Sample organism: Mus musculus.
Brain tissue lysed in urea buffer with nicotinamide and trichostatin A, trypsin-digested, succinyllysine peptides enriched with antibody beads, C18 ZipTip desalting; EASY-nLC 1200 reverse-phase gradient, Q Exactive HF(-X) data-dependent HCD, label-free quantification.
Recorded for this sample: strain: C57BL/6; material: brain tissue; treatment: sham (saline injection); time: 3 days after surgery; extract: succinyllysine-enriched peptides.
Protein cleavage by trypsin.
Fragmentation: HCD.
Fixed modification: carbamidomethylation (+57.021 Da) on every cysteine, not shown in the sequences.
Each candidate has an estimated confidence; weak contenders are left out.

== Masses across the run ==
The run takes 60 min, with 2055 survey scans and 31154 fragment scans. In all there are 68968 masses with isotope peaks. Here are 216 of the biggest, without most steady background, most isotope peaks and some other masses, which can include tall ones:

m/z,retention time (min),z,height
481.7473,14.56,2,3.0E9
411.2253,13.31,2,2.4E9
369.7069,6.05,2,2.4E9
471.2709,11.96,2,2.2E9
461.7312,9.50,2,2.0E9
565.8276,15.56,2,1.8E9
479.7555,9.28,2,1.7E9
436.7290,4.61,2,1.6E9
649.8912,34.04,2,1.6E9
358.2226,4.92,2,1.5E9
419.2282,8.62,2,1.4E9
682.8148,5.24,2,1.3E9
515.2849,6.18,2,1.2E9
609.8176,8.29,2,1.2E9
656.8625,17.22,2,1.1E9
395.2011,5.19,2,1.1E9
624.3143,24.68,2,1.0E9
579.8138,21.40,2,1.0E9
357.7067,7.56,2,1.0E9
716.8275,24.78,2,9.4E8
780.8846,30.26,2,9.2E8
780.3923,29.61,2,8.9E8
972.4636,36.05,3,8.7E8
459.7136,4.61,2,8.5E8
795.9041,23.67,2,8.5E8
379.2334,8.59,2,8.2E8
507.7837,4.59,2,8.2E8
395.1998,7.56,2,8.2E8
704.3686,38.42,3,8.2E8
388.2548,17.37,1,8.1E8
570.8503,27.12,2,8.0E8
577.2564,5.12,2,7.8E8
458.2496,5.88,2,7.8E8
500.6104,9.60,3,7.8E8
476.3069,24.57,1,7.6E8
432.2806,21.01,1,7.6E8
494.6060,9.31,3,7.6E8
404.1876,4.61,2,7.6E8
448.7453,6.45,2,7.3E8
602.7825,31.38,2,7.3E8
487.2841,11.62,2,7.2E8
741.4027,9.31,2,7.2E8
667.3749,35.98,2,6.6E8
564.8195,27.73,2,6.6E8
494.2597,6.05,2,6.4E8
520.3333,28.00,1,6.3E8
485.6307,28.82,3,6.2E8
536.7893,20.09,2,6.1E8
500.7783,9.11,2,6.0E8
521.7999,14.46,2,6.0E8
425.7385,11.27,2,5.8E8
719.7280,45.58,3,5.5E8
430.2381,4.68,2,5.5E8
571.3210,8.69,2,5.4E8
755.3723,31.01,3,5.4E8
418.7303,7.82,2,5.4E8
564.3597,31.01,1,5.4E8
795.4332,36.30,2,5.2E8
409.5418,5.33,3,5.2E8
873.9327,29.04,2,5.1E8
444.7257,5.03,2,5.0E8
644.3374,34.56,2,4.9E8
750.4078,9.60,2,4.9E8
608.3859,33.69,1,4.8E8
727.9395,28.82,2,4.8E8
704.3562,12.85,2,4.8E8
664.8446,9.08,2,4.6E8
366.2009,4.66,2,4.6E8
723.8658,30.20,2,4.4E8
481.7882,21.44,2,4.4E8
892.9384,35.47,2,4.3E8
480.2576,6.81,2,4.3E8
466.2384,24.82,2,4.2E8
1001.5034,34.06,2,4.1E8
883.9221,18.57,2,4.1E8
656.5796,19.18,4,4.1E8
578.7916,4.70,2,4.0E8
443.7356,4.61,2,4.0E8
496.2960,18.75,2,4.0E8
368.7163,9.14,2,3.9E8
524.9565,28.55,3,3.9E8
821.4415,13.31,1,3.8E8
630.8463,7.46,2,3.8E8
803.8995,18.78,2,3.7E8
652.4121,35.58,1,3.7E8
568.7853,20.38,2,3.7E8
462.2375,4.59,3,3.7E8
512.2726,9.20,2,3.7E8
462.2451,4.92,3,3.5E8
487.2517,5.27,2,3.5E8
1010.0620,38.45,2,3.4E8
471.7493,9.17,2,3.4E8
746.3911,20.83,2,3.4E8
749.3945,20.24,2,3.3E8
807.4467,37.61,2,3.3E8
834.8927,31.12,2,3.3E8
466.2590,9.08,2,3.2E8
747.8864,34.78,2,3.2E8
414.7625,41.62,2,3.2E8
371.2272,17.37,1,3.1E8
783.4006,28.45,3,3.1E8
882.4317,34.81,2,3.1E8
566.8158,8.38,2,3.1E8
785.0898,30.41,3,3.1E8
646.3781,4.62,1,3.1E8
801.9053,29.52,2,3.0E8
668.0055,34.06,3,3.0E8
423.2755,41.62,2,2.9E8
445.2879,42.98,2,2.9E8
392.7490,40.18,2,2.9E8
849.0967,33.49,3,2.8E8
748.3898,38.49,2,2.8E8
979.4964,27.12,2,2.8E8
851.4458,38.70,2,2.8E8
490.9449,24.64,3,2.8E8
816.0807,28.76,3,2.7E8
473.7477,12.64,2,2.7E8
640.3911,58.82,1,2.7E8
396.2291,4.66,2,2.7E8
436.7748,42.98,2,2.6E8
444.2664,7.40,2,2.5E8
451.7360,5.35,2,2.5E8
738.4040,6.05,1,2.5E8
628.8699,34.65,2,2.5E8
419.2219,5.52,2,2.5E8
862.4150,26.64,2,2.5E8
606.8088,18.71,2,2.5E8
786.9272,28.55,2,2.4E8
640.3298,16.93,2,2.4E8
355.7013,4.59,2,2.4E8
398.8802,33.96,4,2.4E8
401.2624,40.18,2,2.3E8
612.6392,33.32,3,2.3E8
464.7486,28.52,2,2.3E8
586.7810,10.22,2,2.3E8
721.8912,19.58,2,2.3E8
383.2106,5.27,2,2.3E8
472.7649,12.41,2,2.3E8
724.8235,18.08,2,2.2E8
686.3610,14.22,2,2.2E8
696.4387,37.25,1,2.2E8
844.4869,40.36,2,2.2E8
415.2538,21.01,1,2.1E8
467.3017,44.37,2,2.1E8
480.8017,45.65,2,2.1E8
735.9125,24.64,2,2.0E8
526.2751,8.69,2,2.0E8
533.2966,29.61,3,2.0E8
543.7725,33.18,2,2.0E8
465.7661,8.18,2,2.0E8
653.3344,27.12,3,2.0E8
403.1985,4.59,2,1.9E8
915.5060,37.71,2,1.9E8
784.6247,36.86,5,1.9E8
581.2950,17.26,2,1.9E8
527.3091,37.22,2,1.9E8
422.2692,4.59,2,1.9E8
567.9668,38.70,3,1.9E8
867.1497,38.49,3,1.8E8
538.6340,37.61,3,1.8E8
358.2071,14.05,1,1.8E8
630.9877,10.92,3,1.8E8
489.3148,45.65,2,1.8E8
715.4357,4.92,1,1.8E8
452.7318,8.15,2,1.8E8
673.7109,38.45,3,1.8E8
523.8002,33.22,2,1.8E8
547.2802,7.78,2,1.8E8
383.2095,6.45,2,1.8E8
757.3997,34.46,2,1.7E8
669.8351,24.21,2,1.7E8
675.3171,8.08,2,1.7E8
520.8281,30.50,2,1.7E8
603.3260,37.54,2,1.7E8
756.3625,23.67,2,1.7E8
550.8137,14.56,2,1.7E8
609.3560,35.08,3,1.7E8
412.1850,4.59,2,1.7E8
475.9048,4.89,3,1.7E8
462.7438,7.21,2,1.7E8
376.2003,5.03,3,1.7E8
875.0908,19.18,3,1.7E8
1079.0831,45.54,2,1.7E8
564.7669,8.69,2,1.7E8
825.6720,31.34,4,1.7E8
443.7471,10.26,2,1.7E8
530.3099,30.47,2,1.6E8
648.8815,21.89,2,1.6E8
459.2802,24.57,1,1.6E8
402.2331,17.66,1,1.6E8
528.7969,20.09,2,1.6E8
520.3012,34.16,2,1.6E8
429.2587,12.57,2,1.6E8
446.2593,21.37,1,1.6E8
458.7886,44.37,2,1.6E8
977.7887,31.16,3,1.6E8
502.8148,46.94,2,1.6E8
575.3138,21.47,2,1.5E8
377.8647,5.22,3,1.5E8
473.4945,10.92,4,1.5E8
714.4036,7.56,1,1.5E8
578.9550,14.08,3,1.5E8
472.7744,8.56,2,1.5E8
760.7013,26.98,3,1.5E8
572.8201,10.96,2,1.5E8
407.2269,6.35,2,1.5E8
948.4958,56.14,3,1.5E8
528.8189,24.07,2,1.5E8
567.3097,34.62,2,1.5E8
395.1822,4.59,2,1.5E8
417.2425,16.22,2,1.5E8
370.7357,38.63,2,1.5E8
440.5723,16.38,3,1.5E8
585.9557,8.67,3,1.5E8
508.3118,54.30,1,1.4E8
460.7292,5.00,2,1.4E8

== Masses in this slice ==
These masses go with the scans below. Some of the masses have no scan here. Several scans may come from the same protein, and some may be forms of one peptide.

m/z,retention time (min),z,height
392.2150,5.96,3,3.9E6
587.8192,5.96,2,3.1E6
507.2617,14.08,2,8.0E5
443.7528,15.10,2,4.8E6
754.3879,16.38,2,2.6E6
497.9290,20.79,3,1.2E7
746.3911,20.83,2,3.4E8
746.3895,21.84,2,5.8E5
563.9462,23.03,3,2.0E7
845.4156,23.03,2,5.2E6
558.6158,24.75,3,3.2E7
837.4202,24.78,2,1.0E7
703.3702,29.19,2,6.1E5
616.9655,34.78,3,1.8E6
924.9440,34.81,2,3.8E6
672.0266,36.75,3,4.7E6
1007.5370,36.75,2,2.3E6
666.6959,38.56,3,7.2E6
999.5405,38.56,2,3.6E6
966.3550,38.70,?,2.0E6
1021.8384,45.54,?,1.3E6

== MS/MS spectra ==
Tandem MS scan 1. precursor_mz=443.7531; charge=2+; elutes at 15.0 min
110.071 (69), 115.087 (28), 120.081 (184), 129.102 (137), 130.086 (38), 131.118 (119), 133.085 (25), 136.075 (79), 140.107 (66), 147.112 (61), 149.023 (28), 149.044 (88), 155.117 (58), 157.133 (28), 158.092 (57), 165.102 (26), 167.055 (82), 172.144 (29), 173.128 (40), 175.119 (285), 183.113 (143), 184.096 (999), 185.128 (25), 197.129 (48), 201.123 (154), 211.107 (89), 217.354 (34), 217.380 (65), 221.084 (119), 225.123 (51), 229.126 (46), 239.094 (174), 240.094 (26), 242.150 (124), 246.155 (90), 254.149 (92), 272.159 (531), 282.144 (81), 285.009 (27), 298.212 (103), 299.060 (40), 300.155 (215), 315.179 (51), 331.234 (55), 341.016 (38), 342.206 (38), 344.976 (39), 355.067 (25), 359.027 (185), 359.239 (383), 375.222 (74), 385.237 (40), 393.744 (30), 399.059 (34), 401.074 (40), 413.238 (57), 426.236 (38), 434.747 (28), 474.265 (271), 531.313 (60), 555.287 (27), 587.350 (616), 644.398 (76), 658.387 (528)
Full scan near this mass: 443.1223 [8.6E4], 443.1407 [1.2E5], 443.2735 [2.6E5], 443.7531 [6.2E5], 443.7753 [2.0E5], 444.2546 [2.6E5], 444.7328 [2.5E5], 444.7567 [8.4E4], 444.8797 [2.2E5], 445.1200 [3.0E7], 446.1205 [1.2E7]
Marked peaks: internal AL-CO = 157.133, y1-NH3+ = 158.092, y1+ = 175.119, internal AL = 185.128, a1+ = 201.123, y2-NH3+ = 229.126, y2+ = 246.155, a2+ = 272.159, b2-H2O+ = 282.144, b2+ = 300.155, y3+ = 359.239, b3+ = 413.238, precursor-H2O++ = 434.747, y4+ = 474.265, y5+ = 587.350, y6+ = 658.387
Sequences that fit:
#1 K[Succinyl]ALDLAR	highly likely
Protein: Methylglutaconyl-CoA hydratase, mitochondrial (Auh, Q9JLZ3) (or a close relative)

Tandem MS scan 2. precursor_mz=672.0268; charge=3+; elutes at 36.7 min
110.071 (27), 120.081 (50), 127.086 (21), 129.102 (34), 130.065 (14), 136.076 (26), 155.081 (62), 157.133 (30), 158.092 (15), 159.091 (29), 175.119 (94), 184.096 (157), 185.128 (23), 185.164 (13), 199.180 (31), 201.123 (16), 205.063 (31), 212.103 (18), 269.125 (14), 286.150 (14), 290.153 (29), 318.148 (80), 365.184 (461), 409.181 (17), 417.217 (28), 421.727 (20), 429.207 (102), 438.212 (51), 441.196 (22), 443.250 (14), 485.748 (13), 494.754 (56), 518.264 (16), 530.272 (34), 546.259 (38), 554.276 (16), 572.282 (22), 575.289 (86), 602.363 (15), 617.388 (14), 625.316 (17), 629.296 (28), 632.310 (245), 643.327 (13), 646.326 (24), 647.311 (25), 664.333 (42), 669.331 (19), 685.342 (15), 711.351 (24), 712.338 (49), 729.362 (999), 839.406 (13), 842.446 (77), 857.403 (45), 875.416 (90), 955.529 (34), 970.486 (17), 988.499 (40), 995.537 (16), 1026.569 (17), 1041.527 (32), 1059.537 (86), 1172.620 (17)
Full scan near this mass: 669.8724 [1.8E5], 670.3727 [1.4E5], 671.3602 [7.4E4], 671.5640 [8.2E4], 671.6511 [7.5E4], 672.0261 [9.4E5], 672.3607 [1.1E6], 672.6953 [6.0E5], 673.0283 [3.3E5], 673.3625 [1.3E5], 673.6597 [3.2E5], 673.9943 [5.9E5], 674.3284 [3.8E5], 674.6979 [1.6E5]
Marked peaks: internal PG-CO = 127.086, internal PG = 155.081, internal LA-CO = 157.133, y1-NH3+ = 158.092, y1+ = 175.119, internal LA = 185.128, b2+ = 205.063, internal PGG = 212.103, internal PGGG = 269.125, y2-NH3+ = 286.150, a3+ = 290.153, b3+ = 318.148, y8++ = 365.184, b4+ = 417.217, y9++ = 421.727, b7-H2O++ = 429.207, b7++ = 438.212, internal TK[Succinyl]L = 443.250, b8-H2O++ = 485.748, b8++ = 494.754, y5+ = 518.264, b9++ = 530.272, b5+ = 546.259, y6+ = 575.289, b6-H2O+ = 629.296, y7+ = 632.310, b6+ = 647.311, y8-H2O+ = 711.351, y8-NH3+ = 712.338, y8+ = 729.362, y9+ = 842.446, b7-H2O+ = 857.403, b7+ = 875.416, y10+ = 955.529, b8-H2O+ = 970.486, b8+ = 988.499, b9-CH4SO+ = 995.537, y11+ = 1026.569, b9-H2O+ = 1041.527, b9+ = 1059.537, b10+ = 1172.620
Sequences that fit:
#1 M[Oxidation]GLVETK[Succinyl]LAIIPGGGGTQR	almost certain
Protein: Methylglutaconyl-CoA hydratase, mitochondrial (Auh, Q9JLZ3)

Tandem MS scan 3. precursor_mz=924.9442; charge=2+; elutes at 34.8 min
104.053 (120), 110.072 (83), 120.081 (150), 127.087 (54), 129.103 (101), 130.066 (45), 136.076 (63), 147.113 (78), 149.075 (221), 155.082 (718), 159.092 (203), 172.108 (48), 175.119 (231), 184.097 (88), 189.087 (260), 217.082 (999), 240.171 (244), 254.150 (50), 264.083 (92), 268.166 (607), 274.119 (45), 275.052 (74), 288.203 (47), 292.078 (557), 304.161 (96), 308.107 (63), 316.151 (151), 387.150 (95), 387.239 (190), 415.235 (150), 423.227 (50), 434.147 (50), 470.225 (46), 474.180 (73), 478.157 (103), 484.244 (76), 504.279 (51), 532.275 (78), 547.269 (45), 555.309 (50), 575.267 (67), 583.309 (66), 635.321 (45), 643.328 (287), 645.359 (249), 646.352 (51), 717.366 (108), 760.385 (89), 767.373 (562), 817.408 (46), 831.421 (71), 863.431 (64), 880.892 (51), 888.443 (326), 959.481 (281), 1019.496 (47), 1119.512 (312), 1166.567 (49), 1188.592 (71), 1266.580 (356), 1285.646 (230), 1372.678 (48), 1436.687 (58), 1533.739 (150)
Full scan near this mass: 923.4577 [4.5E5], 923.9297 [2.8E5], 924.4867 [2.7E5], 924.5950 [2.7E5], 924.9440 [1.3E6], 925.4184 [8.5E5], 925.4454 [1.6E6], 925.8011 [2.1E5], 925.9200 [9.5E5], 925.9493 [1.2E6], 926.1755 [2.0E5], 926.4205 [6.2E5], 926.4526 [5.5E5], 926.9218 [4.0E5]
Marked peaks: imm(F) = 120.081, internal PG-CO = 127.087, internal PG = 155.082, y1+ = 175.119, a2+ = 189.087, b2+ = 217.082, internal VPG = 254.150, internal PGI = 268.166, y2+ = 304.161, internal FC = 308.107, b3+ = 316.151, internal PGIF = 415.235, b5+ = 470.225, y3+ = 532.275, internal PGIFC = 575.267, b6+ = 583.309, y4+ = 645.359, y5+ = 760.385, y13++ = 767.373, y6+ = 831.421, y7+ = 888.443, y8+ = 959.481, y9+ = 1119.512, y10+ = 1266.580, y12+ = 1436.687, y13+ = 1533.739
Sequences that fit:
#1 SEVPGIFCAGADLK[Succinyl]ER	almost certain
Protein: Methylglutaconyl-CoA hydratase, mitochondrial (Auh, Q9JLZ3)

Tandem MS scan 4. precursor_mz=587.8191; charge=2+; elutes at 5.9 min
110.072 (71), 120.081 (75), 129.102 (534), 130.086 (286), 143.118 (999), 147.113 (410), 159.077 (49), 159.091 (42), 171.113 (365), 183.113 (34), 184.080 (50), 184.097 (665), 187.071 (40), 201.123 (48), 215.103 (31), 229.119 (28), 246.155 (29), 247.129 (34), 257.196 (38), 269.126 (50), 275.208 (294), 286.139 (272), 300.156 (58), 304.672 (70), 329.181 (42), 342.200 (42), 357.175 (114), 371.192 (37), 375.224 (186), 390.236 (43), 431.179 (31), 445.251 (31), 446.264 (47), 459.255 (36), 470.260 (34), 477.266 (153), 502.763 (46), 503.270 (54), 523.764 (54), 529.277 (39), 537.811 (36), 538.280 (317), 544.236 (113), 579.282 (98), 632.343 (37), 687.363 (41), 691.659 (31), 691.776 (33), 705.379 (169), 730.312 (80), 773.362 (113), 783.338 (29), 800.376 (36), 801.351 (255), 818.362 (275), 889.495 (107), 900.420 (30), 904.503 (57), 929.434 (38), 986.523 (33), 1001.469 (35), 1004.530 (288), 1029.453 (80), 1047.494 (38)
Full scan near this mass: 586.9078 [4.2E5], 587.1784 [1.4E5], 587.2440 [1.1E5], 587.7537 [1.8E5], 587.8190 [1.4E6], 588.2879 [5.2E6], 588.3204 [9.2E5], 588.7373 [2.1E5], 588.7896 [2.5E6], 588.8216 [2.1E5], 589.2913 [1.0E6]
Marked peaks: y1-H2O+ = 129.102, y1-NH3+ = 130.086, a2+ = 143.118, y1+ = 147.113, internal DA-CO = 159.077, b2+ = 171.113, internal DA = 187.071, internal VD = 215.103, y2-H2O+ = 257.196, y2+ = 275.208, b3+ = 286.139, internal DAL = 300.156, a4+ = 329.181, internal LK[Succinyl] = 342.200, b4+ = 357.175, y3+ = 390.236, internal K[Succinyl]SD = 431.179, y7++ = 445.251, y4-H2O+ = 459.255, b5+ = 470.260, y4+ = 477.266, y8++ = 502.763, y5-H2O+ = 687.363, y5+ = 705.379, y7+ = 889.495, b8+ = 900.420, y8-H2O+ = 986.523, y8+ = 1004.530
Sequences that fit:
#1 AVDALK[Succinyl]SDKK	almost certain
Protein: Methylglutaconyl-CoA hydratase, mitochondrial (Auh, Q9JLZ3)

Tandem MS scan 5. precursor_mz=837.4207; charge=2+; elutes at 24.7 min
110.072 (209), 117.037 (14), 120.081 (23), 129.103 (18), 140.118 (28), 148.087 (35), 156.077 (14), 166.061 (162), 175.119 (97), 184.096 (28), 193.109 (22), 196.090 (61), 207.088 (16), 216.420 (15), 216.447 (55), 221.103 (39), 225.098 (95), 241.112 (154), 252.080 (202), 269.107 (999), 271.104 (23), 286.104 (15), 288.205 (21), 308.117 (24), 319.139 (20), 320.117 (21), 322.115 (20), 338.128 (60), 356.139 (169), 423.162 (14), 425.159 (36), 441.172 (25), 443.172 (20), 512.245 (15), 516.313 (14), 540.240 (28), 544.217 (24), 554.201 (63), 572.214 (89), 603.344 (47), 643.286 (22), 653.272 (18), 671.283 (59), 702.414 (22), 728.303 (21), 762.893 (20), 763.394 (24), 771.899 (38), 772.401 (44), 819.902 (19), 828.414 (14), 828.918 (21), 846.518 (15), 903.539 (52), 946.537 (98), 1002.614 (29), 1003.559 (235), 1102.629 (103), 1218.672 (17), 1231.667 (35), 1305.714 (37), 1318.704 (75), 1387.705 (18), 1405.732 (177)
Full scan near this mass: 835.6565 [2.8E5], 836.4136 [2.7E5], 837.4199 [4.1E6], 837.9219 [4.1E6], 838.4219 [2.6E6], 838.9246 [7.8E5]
Marked peaks: imm(H) = 110.072, imm(F) = 120.081, y1+ = 175.119, internal HS-H2O = 207.088, internal HS = 225.098, a2+ = 241.112, b2+ = 269.107, y2+ = 288.205, b3-H2O+ = 338.128, b3+ = 356.139, b4-H2O+ = 425.159, internal HSSE = 441.172, b4+ = 443.172, y3+ = 516.313, a5+ = 544.217, b5-H2O+ = 554.201, b5+ = 572.214, y4+ = 603.344, a6+ = 643.286, b6-H2O+ = 653.272, b6+ = 671.283, y5+ = 702.414, b7+ = 728.303, y13-H2O++ = 762.893, y13-H2O++ iso1 = 763.394, y13++ = 771.899, y13++ iso1 = 772.401, precursor-H2O++ = 828.414, precursor-H2O++ iso1 = 828.918, y7+ = 946.537, y8+ = 1003.559, y9+ = 1102.629, y10+ = 1231.667, y11+ = 1318.704, y12+ = 1405.732
Sequences that fit:
#1 MHSSEVGPFVSK[Succinyl]IR	almost certain
Protein: Methylglutaconyl-CoA hydratase, mitochondrial (Auh, Q9JLZ3)

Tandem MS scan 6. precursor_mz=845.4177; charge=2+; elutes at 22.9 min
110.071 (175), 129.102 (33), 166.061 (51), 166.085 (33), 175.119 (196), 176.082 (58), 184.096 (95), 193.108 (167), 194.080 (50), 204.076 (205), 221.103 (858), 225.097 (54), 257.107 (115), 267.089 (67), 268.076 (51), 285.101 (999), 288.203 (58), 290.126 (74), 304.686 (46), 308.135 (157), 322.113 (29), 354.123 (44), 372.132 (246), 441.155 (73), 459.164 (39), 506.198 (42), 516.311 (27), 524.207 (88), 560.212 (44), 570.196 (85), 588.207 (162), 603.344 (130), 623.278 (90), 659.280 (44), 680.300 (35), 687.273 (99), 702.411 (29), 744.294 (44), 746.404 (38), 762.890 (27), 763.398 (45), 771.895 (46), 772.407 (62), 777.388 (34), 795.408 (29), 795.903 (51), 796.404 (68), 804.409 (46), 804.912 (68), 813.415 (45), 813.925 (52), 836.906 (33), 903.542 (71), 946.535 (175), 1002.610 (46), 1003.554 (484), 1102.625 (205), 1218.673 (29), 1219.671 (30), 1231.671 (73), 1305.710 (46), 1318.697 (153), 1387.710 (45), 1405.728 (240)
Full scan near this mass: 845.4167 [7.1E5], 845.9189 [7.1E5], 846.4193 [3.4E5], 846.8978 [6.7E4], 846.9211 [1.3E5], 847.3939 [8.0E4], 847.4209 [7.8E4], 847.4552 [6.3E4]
Relative to scan 5, this peptide measures about 15.99 Da heavier. Recurring here: scan 5's y5+, y7+, y8+, y9+, y10+, y11+, y12+ and y13++. Moved by the same mass: scan 5's b2+ to 285.101, b3+ to 372.132, b4+ to 459.164, b5+ to 588.207, b6+ to 687.273.
Marked peaks: imm(H) = 110.071, y1+ = 175.119, b2-CH4SO+ = 221.103, internal HS = 225.097, a2+ = 257.107, b2-H2O+ = 267.089, b2+ = 285.101, y2+ = 288.203, b3-CH4SO+ = 308.135, b3-H2O+ = 354.123, b3+ = 372.132, b4-H2O+ = 441.155, b4+ = 459.164, y3+ = 516.311, b5-CH4SO+ = 524.207, a5+ = 560.212, b5-H2O+ = 570.196, b5+ = 588.207, y4+ = 603.344, b6-CH4SO+ = 623.278, a6+ = 659.280, b7-CH4SO+ = 680.300, b6+ = 687.273, y5+ = 702.411, b7+ = 744.294, y13-H2O++ = 762.890, y13-H2O++ iso1 = 763.398, y13++ = 771.895, precursor-CH4SO++ = 813.415, precursor-NH3++ = 836.906, y7+ = 946.535, y8+ = 1003.554, y9+ = 1102.625, y10+ = 1231.671, y11+ = 1318.697, y12-H2O+ = 1387.710, y12+ = 1405.728
Sequences that fit:
#1 M[Oxidation]HSSEVGPFVSK[Succinyl]IR	almost certain
Protein: Methylglutaconyl-CoA hydratase, mitochondrial (Auh, Q9JLZ3)

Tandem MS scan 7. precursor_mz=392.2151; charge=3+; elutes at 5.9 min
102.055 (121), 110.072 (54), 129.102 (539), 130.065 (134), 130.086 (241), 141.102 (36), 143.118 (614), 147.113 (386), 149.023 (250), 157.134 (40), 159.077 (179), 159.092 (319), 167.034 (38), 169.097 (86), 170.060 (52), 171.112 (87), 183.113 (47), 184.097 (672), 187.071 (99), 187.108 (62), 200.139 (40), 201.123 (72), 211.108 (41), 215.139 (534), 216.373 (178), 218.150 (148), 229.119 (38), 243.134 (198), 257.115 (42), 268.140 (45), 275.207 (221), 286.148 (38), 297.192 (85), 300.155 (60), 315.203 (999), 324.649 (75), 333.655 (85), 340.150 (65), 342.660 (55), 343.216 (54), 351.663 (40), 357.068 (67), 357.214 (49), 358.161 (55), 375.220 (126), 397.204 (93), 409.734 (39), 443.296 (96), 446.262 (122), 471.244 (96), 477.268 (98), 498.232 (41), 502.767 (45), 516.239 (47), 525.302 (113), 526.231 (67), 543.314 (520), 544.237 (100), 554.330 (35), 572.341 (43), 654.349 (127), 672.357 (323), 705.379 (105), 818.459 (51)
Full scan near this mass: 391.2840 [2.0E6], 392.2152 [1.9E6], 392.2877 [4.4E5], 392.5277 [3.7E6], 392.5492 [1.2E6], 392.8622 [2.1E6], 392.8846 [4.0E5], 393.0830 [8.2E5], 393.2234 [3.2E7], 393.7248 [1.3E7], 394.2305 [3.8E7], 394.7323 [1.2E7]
Same neutral mass as scan 4, in a different charge state and at about the same time. Shared peaks include scan 4's b2+, y1+, y2+, y4+, y5+ and y8++.
Marked peaks: y1-H2O+ = 129.102, y1-NH3+ = 130.086, a2+ = 143.118, y1+ = 147.113, b2+ = 171.112, y3-NH3++ = 187.108, y2+ = 275.207, internal DAL = 300.155, y6++ = 409.734, y4+ = 477.268, y8++ = 502.767, y5+ = 705.379, y6+ = 818.459
Sequences that fit:
#1 AVDALK[Succinyl]SDKK	more likely than not
#2 AVDALKSDK[Succinyl]K	less likely
Protein: Methylglutaconyl-CoA hydratase, mitochondrial (Auh, Q9JLZ3)

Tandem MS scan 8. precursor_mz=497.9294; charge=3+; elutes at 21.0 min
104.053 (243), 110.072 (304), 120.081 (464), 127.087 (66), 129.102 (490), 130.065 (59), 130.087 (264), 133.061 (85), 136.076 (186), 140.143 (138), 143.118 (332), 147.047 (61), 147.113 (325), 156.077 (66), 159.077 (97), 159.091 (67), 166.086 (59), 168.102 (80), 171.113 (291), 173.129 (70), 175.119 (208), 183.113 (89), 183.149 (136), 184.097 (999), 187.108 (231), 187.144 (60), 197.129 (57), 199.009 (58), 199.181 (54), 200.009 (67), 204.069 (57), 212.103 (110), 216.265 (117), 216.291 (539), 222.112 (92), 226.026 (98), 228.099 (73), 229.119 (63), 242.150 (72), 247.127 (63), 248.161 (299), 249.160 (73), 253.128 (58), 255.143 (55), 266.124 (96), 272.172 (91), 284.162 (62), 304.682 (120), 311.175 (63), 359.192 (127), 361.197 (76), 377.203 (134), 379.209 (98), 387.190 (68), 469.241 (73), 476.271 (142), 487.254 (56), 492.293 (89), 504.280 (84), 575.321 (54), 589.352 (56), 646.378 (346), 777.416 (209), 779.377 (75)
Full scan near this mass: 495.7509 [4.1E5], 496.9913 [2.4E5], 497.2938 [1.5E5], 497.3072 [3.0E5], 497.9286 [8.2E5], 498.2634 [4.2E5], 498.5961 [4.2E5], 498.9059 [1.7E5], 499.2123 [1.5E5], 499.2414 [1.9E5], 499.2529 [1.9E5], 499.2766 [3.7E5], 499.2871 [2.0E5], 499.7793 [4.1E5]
Marked peaks: imm(M) = 104.053, y1-H2O+ = 129.102, y1-NH3+ = 130.087, a2+ = 143.118, y1+ = 147.113, b2+ = 171.113, b3+ = 242.150, y2+ = 248.161, b4-H2O+ = 311.175, y3-H2O+ = 359.192, y3+ = 377.203, internal SAK[Succinyl] = 387.190, b6-H2O+ = 469.241, y4+ = 476.271, b6+ = 487.254, y5+ = 589.352, y6+ = 646.378, y7+ = 777.416
Sequences that fit:
#1 VAASSAK[Succinyl]MGLVETK	almost certain
Protein: Methylglutaconyl-CoA hydratase, mitochondrial (Auh, Q9JLZ3)

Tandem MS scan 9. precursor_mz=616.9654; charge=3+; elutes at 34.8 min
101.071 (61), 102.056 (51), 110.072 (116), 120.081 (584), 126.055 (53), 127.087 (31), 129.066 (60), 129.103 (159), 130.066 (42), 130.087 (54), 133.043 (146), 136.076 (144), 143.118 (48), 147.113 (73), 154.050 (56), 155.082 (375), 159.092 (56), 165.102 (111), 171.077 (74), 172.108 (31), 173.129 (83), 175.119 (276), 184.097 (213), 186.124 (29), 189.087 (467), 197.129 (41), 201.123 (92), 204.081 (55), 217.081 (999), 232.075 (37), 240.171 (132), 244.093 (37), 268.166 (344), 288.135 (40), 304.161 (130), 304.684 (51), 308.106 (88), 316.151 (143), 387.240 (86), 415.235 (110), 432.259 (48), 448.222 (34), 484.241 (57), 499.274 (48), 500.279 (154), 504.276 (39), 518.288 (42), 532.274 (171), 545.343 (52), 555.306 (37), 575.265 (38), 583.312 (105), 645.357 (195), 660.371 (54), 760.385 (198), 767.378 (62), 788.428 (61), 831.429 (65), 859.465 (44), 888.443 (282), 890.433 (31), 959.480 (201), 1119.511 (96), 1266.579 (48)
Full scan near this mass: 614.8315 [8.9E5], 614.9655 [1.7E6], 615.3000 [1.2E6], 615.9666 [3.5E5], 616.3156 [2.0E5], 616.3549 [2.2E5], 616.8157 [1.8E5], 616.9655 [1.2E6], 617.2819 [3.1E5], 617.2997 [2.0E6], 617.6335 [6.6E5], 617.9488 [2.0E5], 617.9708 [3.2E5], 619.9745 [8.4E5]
Same neutral mass as scan 3, at another charge and at about the same time. Shared peaks include scan 3's y4+, y5+, y6+, y7+, y8+, y9+, y10+ and y13++.
Marked peaks: internal AG-CO = 101.071, imm(E) = 102.056, imm(F) = 120.081, internal PG-CO = 127.087, internal AG = 129.066, imm(C(cam)) = 133.043, internal PG = 155.082, y1+ = 175.119, a2+ = 189.087, internal VP = 197.129, internal CA-CO = 204.081, b2+ = 217.081, internal CA = 232.075, internal GAD = 244.093, internal PGI = 268.166, y2+ = 304.161, internal FC = 308.106, b3+ = 316.151, internal PGIF = 415.235, y3+ = 532.274, internal PGIFC = 575.265, b6+ = 583.312, y4+ = 645.357, y5+ = 760.385, y13++ = 767.378, y6+ = 831.429, y7+ = 888.443, y8+ = 959.480, y9+ = 1119.511, y10+ = 1266.579
Sequences that fit:
#1 SEVPGIFCAGADLK[Succinyl]ER	almost certain
Protein: Methylglutaconyl-CoA hydratase, mitochondrial (Auh, Q9JLZ3)

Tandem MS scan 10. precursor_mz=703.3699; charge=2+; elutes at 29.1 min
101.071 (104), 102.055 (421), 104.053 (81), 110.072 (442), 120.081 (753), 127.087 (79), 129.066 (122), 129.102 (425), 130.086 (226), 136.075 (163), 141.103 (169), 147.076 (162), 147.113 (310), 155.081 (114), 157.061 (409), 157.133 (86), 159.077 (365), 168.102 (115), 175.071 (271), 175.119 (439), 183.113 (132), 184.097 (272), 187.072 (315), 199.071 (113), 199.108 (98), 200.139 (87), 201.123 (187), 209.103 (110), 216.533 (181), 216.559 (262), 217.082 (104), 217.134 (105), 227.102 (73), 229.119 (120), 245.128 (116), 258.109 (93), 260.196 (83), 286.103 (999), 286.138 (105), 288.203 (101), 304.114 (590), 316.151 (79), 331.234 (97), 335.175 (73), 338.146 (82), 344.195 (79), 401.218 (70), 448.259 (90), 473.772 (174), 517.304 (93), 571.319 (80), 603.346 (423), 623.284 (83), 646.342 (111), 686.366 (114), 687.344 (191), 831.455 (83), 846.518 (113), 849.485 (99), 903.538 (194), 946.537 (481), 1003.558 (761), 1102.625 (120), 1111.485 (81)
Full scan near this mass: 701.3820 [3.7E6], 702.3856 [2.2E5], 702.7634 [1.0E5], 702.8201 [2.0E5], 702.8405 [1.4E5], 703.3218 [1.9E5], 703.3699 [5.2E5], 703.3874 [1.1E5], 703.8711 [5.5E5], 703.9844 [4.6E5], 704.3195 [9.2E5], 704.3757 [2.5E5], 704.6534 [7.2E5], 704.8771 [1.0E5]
Compared with scan 5, this peptide measures about 268.10 Da lighter. Recurring here: scan 5's y1+, y2+, y4+, y7+, y8+ and y9+. Moved by the same mass: scan 5's b4+ to 175.071 (b2+ here), b5+ to 304.114 (b3+ here).
Marked peaks: imm(E) = 102.055, imm(F) = 120.081, internal GP-CO = 127.087, a2+ = 147.076, internal GP = 155.081, b2-H2O+ = 157.061, b2+ = 175.071, y1+ = 175.119, internal SE-H2O = 199.071, internal EV-CO = 201.123, internal SE = 217.082, internal PF-CO = 217.134, internal EV = 229.119, internal PF = 245.128, b3-H2O+ = 286.103, internal EVG = 286.138, y2+ = 288.203, b3+ = 304.114, internal SK[Succinyl] = 316.151, internal PFV = 344.195, internal VGPF = 401.218, y7++ = 473.772, y4+ = 603.346, y6+ = 849.485, y7+ = 946.537, y8+ = 1003.558, y9+ = 1102.625
Sequences that fit:
#1 SSEVGPFVSK[Succinyl]IR	highly likely
Protein: Methylglutaconyl-CoA hydratase, mitochondrial (Auh, Q9JLZ3)

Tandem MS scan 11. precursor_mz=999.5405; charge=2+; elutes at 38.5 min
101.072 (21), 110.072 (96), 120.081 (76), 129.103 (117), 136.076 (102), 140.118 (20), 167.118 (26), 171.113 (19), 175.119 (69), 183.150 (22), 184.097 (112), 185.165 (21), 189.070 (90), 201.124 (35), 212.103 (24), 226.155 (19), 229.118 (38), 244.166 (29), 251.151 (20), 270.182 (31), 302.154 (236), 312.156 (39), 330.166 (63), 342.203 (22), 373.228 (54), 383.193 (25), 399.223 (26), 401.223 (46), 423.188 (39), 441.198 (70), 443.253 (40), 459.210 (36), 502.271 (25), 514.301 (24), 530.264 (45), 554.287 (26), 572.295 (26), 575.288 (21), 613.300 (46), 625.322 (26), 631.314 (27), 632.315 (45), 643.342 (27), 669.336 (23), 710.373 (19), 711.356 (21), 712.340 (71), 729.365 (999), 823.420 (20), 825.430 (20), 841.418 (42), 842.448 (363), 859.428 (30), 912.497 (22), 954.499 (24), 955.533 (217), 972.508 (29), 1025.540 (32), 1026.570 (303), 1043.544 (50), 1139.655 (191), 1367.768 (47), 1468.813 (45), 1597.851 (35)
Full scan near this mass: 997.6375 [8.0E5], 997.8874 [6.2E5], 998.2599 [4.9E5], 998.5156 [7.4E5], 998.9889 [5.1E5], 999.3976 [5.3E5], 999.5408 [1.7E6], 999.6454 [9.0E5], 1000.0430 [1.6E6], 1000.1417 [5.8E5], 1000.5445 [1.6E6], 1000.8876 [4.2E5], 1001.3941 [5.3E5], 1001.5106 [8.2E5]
Against scan 2, the neutral mass is about 15.99 Da lighter. The peaks in common include scan 2's y1+, y6+, y7+, y8+, y9+, y10+ and y11+. Moved by the same mass: scan 2's b2+ to 189.070, b3+ to 302.154, b4+ to 401.223, b5+ to 530.264, b6+ to 631.314.
Marked peaks: imm(Q) = 101.072, internal GL = 171.113, y1+ = 175.119, b2+ = 189.070, internal VE-CO = 201.124, internal PGG = 212.103, internal VE = 229.118, internal GLV = 270.182, b3+ = 302.154, internal TK[Succinyl]-H2O = 312.156, internal TK[Succinyl] = 330.166, internal K[Succinyl]L = 342.203, a4+ = 373.228, internal GLVE = 399.223, b4+ = 401.223, internal ETK[Succinyl]-H2O = 441.198, internal TK[Succinyl]L = 443.253, internal ETK[Succinyl] = 459.210, a5+ = 502.271, b5+ = 530.264, internal ETK[Succinyl]L = 572.295, y6+ = 575.288, b6-H2O+ = 613.300, b6+ = 631.314, y7+ = 632.315, y8-H2O+ = 711.356, y8-NH3+ = 712.340, y8+ = 729.365, y9-NH3+ = 825.430, b7-H2O+ = 841.418, y9+ = 842.448, b7+ = 859.428, b8-H2O+ = 954.499, y10+ = 955.533, b8+ = 972.508, b9-H2O+ = 1025.540, y11+ = 1026.570, b9+ = 1043.544, y12+ = 1139.655, y13+ = 1367.768, y14+ = 1468.813, y15+ = 1597.851
Sequences that fit:
#1 MGLVETK[Succinyl]LAIIPGGGGTQR	almost certain
Protein: Methylglutaconyl-CoA hydratase, mitochondrial (Auh, Q9JLZ3)

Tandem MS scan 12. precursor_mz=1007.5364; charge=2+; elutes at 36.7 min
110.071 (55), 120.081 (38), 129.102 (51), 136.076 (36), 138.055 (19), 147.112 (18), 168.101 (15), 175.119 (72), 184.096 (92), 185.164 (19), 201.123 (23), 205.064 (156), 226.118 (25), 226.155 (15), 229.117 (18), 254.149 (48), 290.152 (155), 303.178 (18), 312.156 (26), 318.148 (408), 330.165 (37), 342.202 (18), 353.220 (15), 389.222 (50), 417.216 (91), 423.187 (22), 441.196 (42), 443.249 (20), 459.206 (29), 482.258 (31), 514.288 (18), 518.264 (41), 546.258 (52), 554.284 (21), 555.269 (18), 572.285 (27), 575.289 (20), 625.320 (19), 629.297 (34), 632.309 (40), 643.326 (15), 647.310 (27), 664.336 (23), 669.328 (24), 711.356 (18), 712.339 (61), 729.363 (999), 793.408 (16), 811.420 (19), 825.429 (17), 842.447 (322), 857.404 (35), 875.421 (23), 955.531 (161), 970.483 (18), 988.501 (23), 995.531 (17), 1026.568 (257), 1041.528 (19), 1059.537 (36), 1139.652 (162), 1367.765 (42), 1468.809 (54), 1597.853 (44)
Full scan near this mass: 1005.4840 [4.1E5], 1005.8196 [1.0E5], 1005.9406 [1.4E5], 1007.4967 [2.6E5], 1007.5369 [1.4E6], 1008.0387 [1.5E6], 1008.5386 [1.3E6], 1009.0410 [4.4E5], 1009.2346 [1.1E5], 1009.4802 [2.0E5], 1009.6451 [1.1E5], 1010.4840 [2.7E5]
The same neutral mass as scan 2, at another charge and at about the same time. The peaks in common include that scan's y1+, y5+, y6+, y7+, y8+, y9+, y10+ and y11+.
Marked peaks: y1+ = 175.119, internal VE-CO = 201.123, b2+ = 205.064, internal VE = 229.117, b3-CH4SO+ = 254.149, a3+ = 290.152, y2+ = 303.178, internal TK[Succinyl]-H2O = 312.156, b3+ = 318.148, internal TK[Succinyl] = 330.165, internal K[Succinyl]L = 342.202, b4-CH4SO+ = 353.220, a4+ = 389.222, b4+ = 417.216, internal ETK[Succinyl]-H2O = 441.196, internal TK[Succinyl]L = 443.249, internal ETK[Succinyl] = 459.206, b5-CH4SO+ = 482.258, internal TK[Succinyl]LA = 514.288, y5+ = 518.264, b5+ = 546.258, y6+ = 575.289, b6-H2O+ = 629.297, y7+ = 632.309, b6+ = 647.310, y8-H2O+ = 711.356, y8-NH3+ = 712.339, y8+ = 729.363, b7-CH4SO+ = 811.420, y9+ = 842.447, b7-H2O+ = 857.404, b7+ = 875.421, y10+ = 955.531, b8-H2O+ = 970.483, b8+ = 988.501, y11+ = 1026.568, b9-H2O+ = 1041.528, b9+ = 1059.537, y12+ = 1139.652, y13+ = 1367.765, y14+ = 1468.809, y15+ = 1597.853
Sequences that fit:
#1 M[Oxidation]GLVETK[Succinyl]LAIIPGGGGTQR	almost certain
Protein: Methylglutaconyl-CoA hydratase, mitochondrial (Auh, Q9JLZ3)

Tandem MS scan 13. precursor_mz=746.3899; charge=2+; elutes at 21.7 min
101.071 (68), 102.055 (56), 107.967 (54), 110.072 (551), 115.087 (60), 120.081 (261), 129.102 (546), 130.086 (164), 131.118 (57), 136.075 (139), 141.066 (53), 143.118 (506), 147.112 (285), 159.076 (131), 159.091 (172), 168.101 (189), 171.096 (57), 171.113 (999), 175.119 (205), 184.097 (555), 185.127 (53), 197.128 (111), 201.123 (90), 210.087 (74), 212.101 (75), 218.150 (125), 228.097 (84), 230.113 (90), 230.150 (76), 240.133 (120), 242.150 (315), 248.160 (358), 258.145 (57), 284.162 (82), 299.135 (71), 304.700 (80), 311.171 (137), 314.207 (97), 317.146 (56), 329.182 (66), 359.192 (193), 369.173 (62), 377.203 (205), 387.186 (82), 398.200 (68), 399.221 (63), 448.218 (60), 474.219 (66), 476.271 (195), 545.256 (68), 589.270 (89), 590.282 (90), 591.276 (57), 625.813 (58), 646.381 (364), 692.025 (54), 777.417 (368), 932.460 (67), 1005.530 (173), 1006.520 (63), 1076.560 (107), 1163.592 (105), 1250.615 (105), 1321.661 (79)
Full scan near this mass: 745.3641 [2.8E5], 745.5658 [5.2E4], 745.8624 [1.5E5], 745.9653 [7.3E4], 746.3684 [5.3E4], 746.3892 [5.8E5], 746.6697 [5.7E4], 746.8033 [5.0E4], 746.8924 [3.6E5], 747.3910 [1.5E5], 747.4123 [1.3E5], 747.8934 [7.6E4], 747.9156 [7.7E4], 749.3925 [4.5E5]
The same neutral mass as scan 8, at another charge. Recurring here: that scan's b2+, b3+, y1+, y2+, y3+, y4+, y6+ and y7+.
Marked peaks: imm(E) = 102.055, y1-H2O+ = 129.102, y1-NH3+ = 130.086, internal AS-H2O = 141.066, a2+ = 143.118, y1+ = 147.112, internal AS = 159.076, b2+ = 171.113, internal AAS-H2O = 212.101, internal AAS = 230.113, y2-H2O+ = 230.150, b3+ = 242.150, y2+ = 248.160, b4-H2O+ = 311.171, internal AASS = 317.146, b4+ = 329.182, y3-H2O+ = 359.192, internal SAK[Succinyl]-H2O = 369.173, y3+ = 377.203, internal SAK[Succinyl] = 387.186, b5-H2O+ = 398.200, internal GLVE = 399.221, internal SSAK[Succinyl] = 474.219, y4+ = 476.271, y11++ = 625.813, y6+ = 646.381, y7+ = 777.417, y8+ = 1005.530, y9+ = 1076.560, y10+ = 1163.592, y11+ = 1250.615, y12+ = 1321.661
Sequences that fit:
#1 VAASSAK[Succinyl]MGLVETK	almost certain
Protein: Methylglutaconyl-CoA hydratase, mitochondrial (Auh, Q9JLZ3)

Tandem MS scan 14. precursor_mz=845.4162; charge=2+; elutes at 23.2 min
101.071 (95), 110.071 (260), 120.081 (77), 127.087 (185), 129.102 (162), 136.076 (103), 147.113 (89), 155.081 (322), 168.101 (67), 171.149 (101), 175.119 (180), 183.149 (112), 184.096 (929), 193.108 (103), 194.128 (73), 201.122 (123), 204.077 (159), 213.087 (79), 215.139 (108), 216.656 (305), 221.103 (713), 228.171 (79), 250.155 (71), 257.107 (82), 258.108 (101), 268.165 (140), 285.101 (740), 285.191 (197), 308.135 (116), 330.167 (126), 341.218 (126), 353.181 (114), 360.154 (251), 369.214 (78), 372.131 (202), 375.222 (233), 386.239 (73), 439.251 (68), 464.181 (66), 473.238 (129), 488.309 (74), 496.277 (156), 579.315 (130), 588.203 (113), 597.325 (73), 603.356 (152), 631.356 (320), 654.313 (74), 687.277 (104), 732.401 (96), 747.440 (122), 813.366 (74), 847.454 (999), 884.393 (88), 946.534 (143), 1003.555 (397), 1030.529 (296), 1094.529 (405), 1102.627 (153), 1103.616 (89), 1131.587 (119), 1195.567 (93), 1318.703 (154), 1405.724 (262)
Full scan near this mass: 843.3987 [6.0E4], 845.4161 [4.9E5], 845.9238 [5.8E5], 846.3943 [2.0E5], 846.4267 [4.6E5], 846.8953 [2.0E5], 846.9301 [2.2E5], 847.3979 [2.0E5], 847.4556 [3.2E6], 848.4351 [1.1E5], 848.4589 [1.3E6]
The same precursor as scan 6 and at about the same time. The peaks in common include scan 6's b6+, y1+, y4+, y7+, y8+, y9+, y11+ and y12+.
Marked peaks: imm(H) = 110.071, imm(F) = 120.081, y1+ = 175.119, b2-CH4SO+ = 221.103, a2+ = 257.107, b2+ = 285.101, b3-CH4SO+ = 308.135, b3+ = 372.131, b5+ = 588.203, y4+ = 603.356, b6+ = 687.277, y7+ = 946.534, y8+ = 1003.555, y9+ = 1102.627, y11+ = 1318.703, y12+ = 1405.724
Sequences that fit:
#1 M[Oxidation]HSSEVGPFVSK[Succinyl]IR	almost certain
Protein: Methylglutaconyl-CoA hydratase, mitochondrial (Auh, Q9JLZ3)

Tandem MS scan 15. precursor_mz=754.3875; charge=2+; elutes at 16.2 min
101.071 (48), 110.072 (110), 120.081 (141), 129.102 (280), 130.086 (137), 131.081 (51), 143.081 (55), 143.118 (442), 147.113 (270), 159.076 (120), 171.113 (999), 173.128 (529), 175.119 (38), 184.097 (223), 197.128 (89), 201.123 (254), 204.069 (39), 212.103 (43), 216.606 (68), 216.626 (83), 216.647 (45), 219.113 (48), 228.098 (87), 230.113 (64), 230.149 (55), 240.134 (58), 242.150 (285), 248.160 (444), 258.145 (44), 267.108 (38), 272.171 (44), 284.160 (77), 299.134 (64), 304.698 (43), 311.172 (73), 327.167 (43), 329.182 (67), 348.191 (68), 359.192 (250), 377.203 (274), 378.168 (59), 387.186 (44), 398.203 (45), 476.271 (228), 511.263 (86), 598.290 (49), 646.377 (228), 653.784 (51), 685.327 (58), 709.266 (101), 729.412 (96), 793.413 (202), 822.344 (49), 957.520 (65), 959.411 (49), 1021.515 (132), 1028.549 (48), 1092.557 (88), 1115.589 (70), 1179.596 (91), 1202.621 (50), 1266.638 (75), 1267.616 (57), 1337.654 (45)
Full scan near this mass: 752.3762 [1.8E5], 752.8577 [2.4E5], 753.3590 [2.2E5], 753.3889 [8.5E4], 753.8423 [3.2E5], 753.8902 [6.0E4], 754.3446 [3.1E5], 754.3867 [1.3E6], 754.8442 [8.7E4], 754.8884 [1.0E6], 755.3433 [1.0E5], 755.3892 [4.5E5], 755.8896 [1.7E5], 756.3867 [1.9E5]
Compared with scan 8, the neutral mass is about 15.99 Da heavier. Recurring here: that scan's b2+, b3+, y1+, y2+, y3+, y4+ and y6+. Shifted by that mass: that scan's y7+ to 793.413.
Marked peaks: y1-H2O+ = 129.102, y1-NH3+ = 130.086, internal AS-CO = 131.081, internal AA = 143.081, a2+ = 143.118, y1+ = 147.113, internal AS = 159.076, b2+ = 171.113, internal AAS-H2O = 212.103, internal AAS = 230.113, y2-H2O+ = 230.149, b3+ = 242.150, y2+ = 248.160, b4-H2O+ = 311.172, b4+ = 329.182, y3-H2O+ = 359.192, y3+ = 377.203, internal SAK[Succinyl] = 387.186, b5-H2O+ = 398.203, y4+ = 476.271, y8++ = 511.263, y6+ = 646.377, y7-CH4SO+ = 729.412, y7+ = 793.413, y8-CH4SO+ = 957.520, y8+ = 1021.515, y9+ = 1092.557, y10-CH4SO+ = 1115.589, y10+ = 1179.596, y11-CH4SO+ = 1202.621, y12+ = 1337.654
Sequences that fit:
#1 VAASSAK[Succinyl]M[Oxidation]GLVETK	almost certain
Protein: Methylglutaconyl-CoA hydratase, mitochondrial (Auh, Q9JLZ3)

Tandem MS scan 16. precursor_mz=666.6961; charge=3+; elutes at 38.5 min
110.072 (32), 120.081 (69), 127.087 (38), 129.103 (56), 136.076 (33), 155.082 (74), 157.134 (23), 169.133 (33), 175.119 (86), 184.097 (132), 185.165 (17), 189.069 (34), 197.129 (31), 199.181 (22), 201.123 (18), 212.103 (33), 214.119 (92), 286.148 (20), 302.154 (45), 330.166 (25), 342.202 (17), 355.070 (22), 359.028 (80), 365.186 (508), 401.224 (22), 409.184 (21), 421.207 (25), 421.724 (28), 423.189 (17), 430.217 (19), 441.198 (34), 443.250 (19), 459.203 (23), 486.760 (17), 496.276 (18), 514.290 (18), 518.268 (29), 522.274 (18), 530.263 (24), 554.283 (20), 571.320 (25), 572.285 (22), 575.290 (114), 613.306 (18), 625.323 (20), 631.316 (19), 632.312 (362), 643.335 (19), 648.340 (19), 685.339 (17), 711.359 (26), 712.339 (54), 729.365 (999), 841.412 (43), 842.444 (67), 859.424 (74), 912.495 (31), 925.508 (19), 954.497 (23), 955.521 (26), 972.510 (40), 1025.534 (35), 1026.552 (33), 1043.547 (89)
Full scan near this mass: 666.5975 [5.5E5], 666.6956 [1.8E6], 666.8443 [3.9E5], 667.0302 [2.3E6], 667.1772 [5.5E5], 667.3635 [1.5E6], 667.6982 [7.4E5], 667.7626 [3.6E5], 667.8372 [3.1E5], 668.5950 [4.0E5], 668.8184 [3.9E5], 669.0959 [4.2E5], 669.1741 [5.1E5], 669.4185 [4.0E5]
The same neutral mass as scan 11, at another charge and at about the same time. Recurring here: scan 11's b8+, b9+, y1+, y6+, y7+, y8+, y9+ and y10+.
Marked peaks: internal PG-CO = 127.087, internal PG = 155.082, y1+ = 175.119, b2+ = 189.069, internal PGG = 212.103, y2-NH3+ = 286.148, b3+ = 302.154, internal TK[Succinyl] = 330.166, internal K[Succinyl]L = 342.202, y8++ = 365.186, b4+ = 401.224, b7-H2O++ = 421.207, y9++ = 421.724, b7++ = 430.217, internal TK[Succinyl]L = 443.250, b8++ = 486.760, internal TK[Succinyl]LA = 514.290, y5+ = 518.268, b9++ = 522.274, b5+ = 530.263, y6+ = 575.290, b6-H2O+ = 613.306, b6+ = 631.316, y7+ = 632.312, y8-H2O+ = 711.359, y8-NH3+ = 712.339, y8+ = 729.365, b7-H2O+ = 841.412, y9+ = 842.444, b7+ = 859.424, b18++ = 912.495, y18-NH3++ = 925.508, b8-H2O+ = 954.497, y10+ = 955.521, b8+ = 972.510, b9-H2O+ = 1025.534, b9+ = 1043.547
Sequences that fit:
#1 MGLVETK[Succinyl]LAIIPGGGGTQR	almost certain
Protein: Methylglutaconyl-CoA hydratase, mitochondrial (Auh, Q9JLZ3)

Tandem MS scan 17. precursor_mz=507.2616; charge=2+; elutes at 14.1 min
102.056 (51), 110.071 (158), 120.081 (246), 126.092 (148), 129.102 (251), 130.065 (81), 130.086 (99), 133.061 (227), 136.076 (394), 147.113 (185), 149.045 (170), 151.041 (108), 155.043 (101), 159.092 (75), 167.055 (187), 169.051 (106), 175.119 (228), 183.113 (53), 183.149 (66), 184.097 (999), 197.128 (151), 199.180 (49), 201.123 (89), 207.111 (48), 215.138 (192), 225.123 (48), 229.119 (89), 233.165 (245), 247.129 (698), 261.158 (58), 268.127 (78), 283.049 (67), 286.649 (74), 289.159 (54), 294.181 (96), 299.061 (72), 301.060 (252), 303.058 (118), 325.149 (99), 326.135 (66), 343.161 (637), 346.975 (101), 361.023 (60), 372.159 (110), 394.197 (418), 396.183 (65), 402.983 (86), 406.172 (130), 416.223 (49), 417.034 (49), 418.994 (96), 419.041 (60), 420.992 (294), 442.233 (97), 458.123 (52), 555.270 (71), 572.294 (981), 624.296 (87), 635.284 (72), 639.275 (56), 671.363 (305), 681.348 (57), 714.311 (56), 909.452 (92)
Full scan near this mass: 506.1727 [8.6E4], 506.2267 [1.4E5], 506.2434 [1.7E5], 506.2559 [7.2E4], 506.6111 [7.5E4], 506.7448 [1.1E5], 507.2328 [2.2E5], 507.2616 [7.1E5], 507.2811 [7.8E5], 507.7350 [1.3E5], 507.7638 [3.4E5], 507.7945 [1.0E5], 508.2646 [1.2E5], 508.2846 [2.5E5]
Marked peaks: imm(W) = 159.092, y1+ = 175.119, y4++ = 286.649, y2+ = 289.159, b2-H2O+ = 325.149, b2-NH3+ = 326.135, b2+ = 343.161, b3+ = 442.233, y4-NH3+ = 555.270, y4+ = 572.294, y5+ = 671.363
Sequences that fit:
#1 NK[Succinyl]VPWNR	highly likely
Protein: Mitogen-activated protein kinase 1 (Mapk1, P63085)

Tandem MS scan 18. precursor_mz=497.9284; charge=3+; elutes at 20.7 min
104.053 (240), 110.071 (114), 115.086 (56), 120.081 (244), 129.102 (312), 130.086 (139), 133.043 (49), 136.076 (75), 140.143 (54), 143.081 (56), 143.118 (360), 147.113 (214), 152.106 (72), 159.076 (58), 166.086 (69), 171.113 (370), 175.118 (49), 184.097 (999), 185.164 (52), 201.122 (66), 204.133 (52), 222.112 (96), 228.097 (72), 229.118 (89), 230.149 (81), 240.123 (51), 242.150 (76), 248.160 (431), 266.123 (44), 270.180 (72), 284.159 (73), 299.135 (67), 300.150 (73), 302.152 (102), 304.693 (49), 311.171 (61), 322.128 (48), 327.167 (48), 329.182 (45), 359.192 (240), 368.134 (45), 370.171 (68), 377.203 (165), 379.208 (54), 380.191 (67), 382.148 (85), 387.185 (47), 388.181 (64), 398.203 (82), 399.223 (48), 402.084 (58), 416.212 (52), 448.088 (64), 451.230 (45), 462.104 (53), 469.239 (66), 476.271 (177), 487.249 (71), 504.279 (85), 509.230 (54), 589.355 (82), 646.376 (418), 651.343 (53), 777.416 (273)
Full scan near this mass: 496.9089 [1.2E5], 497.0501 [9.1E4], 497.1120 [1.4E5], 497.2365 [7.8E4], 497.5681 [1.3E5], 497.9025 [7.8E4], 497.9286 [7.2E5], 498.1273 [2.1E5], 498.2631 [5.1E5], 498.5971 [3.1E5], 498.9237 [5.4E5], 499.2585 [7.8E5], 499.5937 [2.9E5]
Same neutral mass as scan 13, in a different charge state. Shared peaks include that scan's b3+, b4+, y1+, y2+, y3+, y4+, y6+ and y7+.
Marked peaks: imm(M) = 104.053, internal AA-CO = 115.086, y1-H2O+ = 129.102, y1-NH3+ = 130.086, internal AA = 143.081, a2+ = 143.118, y1+ = 147.113, internal AS = 159.076, b2+ = 171.113, internal VE-CO = 201.122, internal VE = 229.118, y2-H2O+ = 230.149, b3+ = 242.150, y2+ = 248.160, internal GLV = 270.180, internal MGL = 302.152, b4-H2O+ = 311.171, b4+ = 329.182, y3-H2O+ = 359.192, y3+ = 377.203, internal SAK[Succinyl] = 387.185, b5-H2O+ = 398.203, internal GLVE = 399.223, b5+ = 416.212, b6-H2O+ = 469.239, y4+ = 476.271, b6+ = 487.249, y5+ = 589.355, y6+ = 646.376, y7+ = 777.416
Sequences that fit:
#1 VAASSAK[Succinyl]MGLVETK	almost certain
Protein: Methylglutaconyl-CoA hydratase, mitochondrial (Auh, Q9JLZ3)

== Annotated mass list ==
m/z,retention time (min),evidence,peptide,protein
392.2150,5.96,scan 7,AVDALK[Succinyl]SDKK (site uncertain),Auh
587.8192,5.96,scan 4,AVDALK[Succinyl]SDKK,Auh
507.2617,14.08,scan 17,NK[Succinyl]VPWNR,Mapk1
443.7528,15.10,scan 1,K[Succinyl]ALDLAR,Auh (or a close relative)
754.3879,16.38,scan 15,VAASSAK[Succinyl]M[Oxidation]GLVETK,Auh
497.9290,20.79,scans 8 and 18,VAASSAK[Succinyl]MGLVETK,Auh
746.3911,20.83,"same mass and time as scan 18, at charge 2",VAASSAK[Succinyl]MGLVETK,Auh
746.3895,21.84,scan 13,VAASSAK[Succinyl]MGLVETK,Auh
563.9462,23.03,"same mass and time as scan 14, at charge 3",M[Oxidation]HSSEVGPFVSK[Succinyl]IR,Auh
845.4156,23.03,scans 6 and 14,M[Oxidation]HSSEVGPFVSK[Succinyl]IR,Auh
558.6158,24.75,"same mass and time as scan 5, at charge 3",MHSSEVGPFVSK[Succinyl]IR,Auh
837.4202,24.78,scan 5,MHSSEVGPFVSK[Succinyl]IR,Auh
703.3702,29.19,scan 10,SSEVGPFVSK[Succinyl]IR,Auh
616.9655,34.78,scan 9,SEVPGIFCAGADLK[Succinyl]ER,Auh
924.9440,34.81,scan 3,SEVPGIFCAGADLK[Succinyl]ER,Auh
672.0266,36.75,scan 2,M[Oxidation]GLVETK[Succinyl]LAIIPGGGGTQR,Auh
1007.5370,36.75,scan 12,M[Oxidation]GLVETK[Succinyl]LAIIPGGGGTQR,Auh
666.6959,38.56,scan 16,MGLVETK[Succinyl]LAIIPGGGGTQR,Auh
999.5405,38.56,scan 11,MGLVETK[Succinyl]LAIIPGGGGTQR,Auh
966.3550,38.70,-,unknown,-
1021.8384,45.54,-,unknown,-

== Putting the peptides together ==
- Scans 1, 2, 3, 4, 5, 6, 7, 8, 9, 10, 11, 12, 13, 14, 15, 16 and 18: 7 peptides of Methylglutaconyl-CoA hydratase, mitochondrial (Auh, Q9JLZ3). These scans cover residues 89-98, 106-121, 124-137, 173-198 and 245-251 of its 314 residues. 1 of the peptides could also come from a close relative.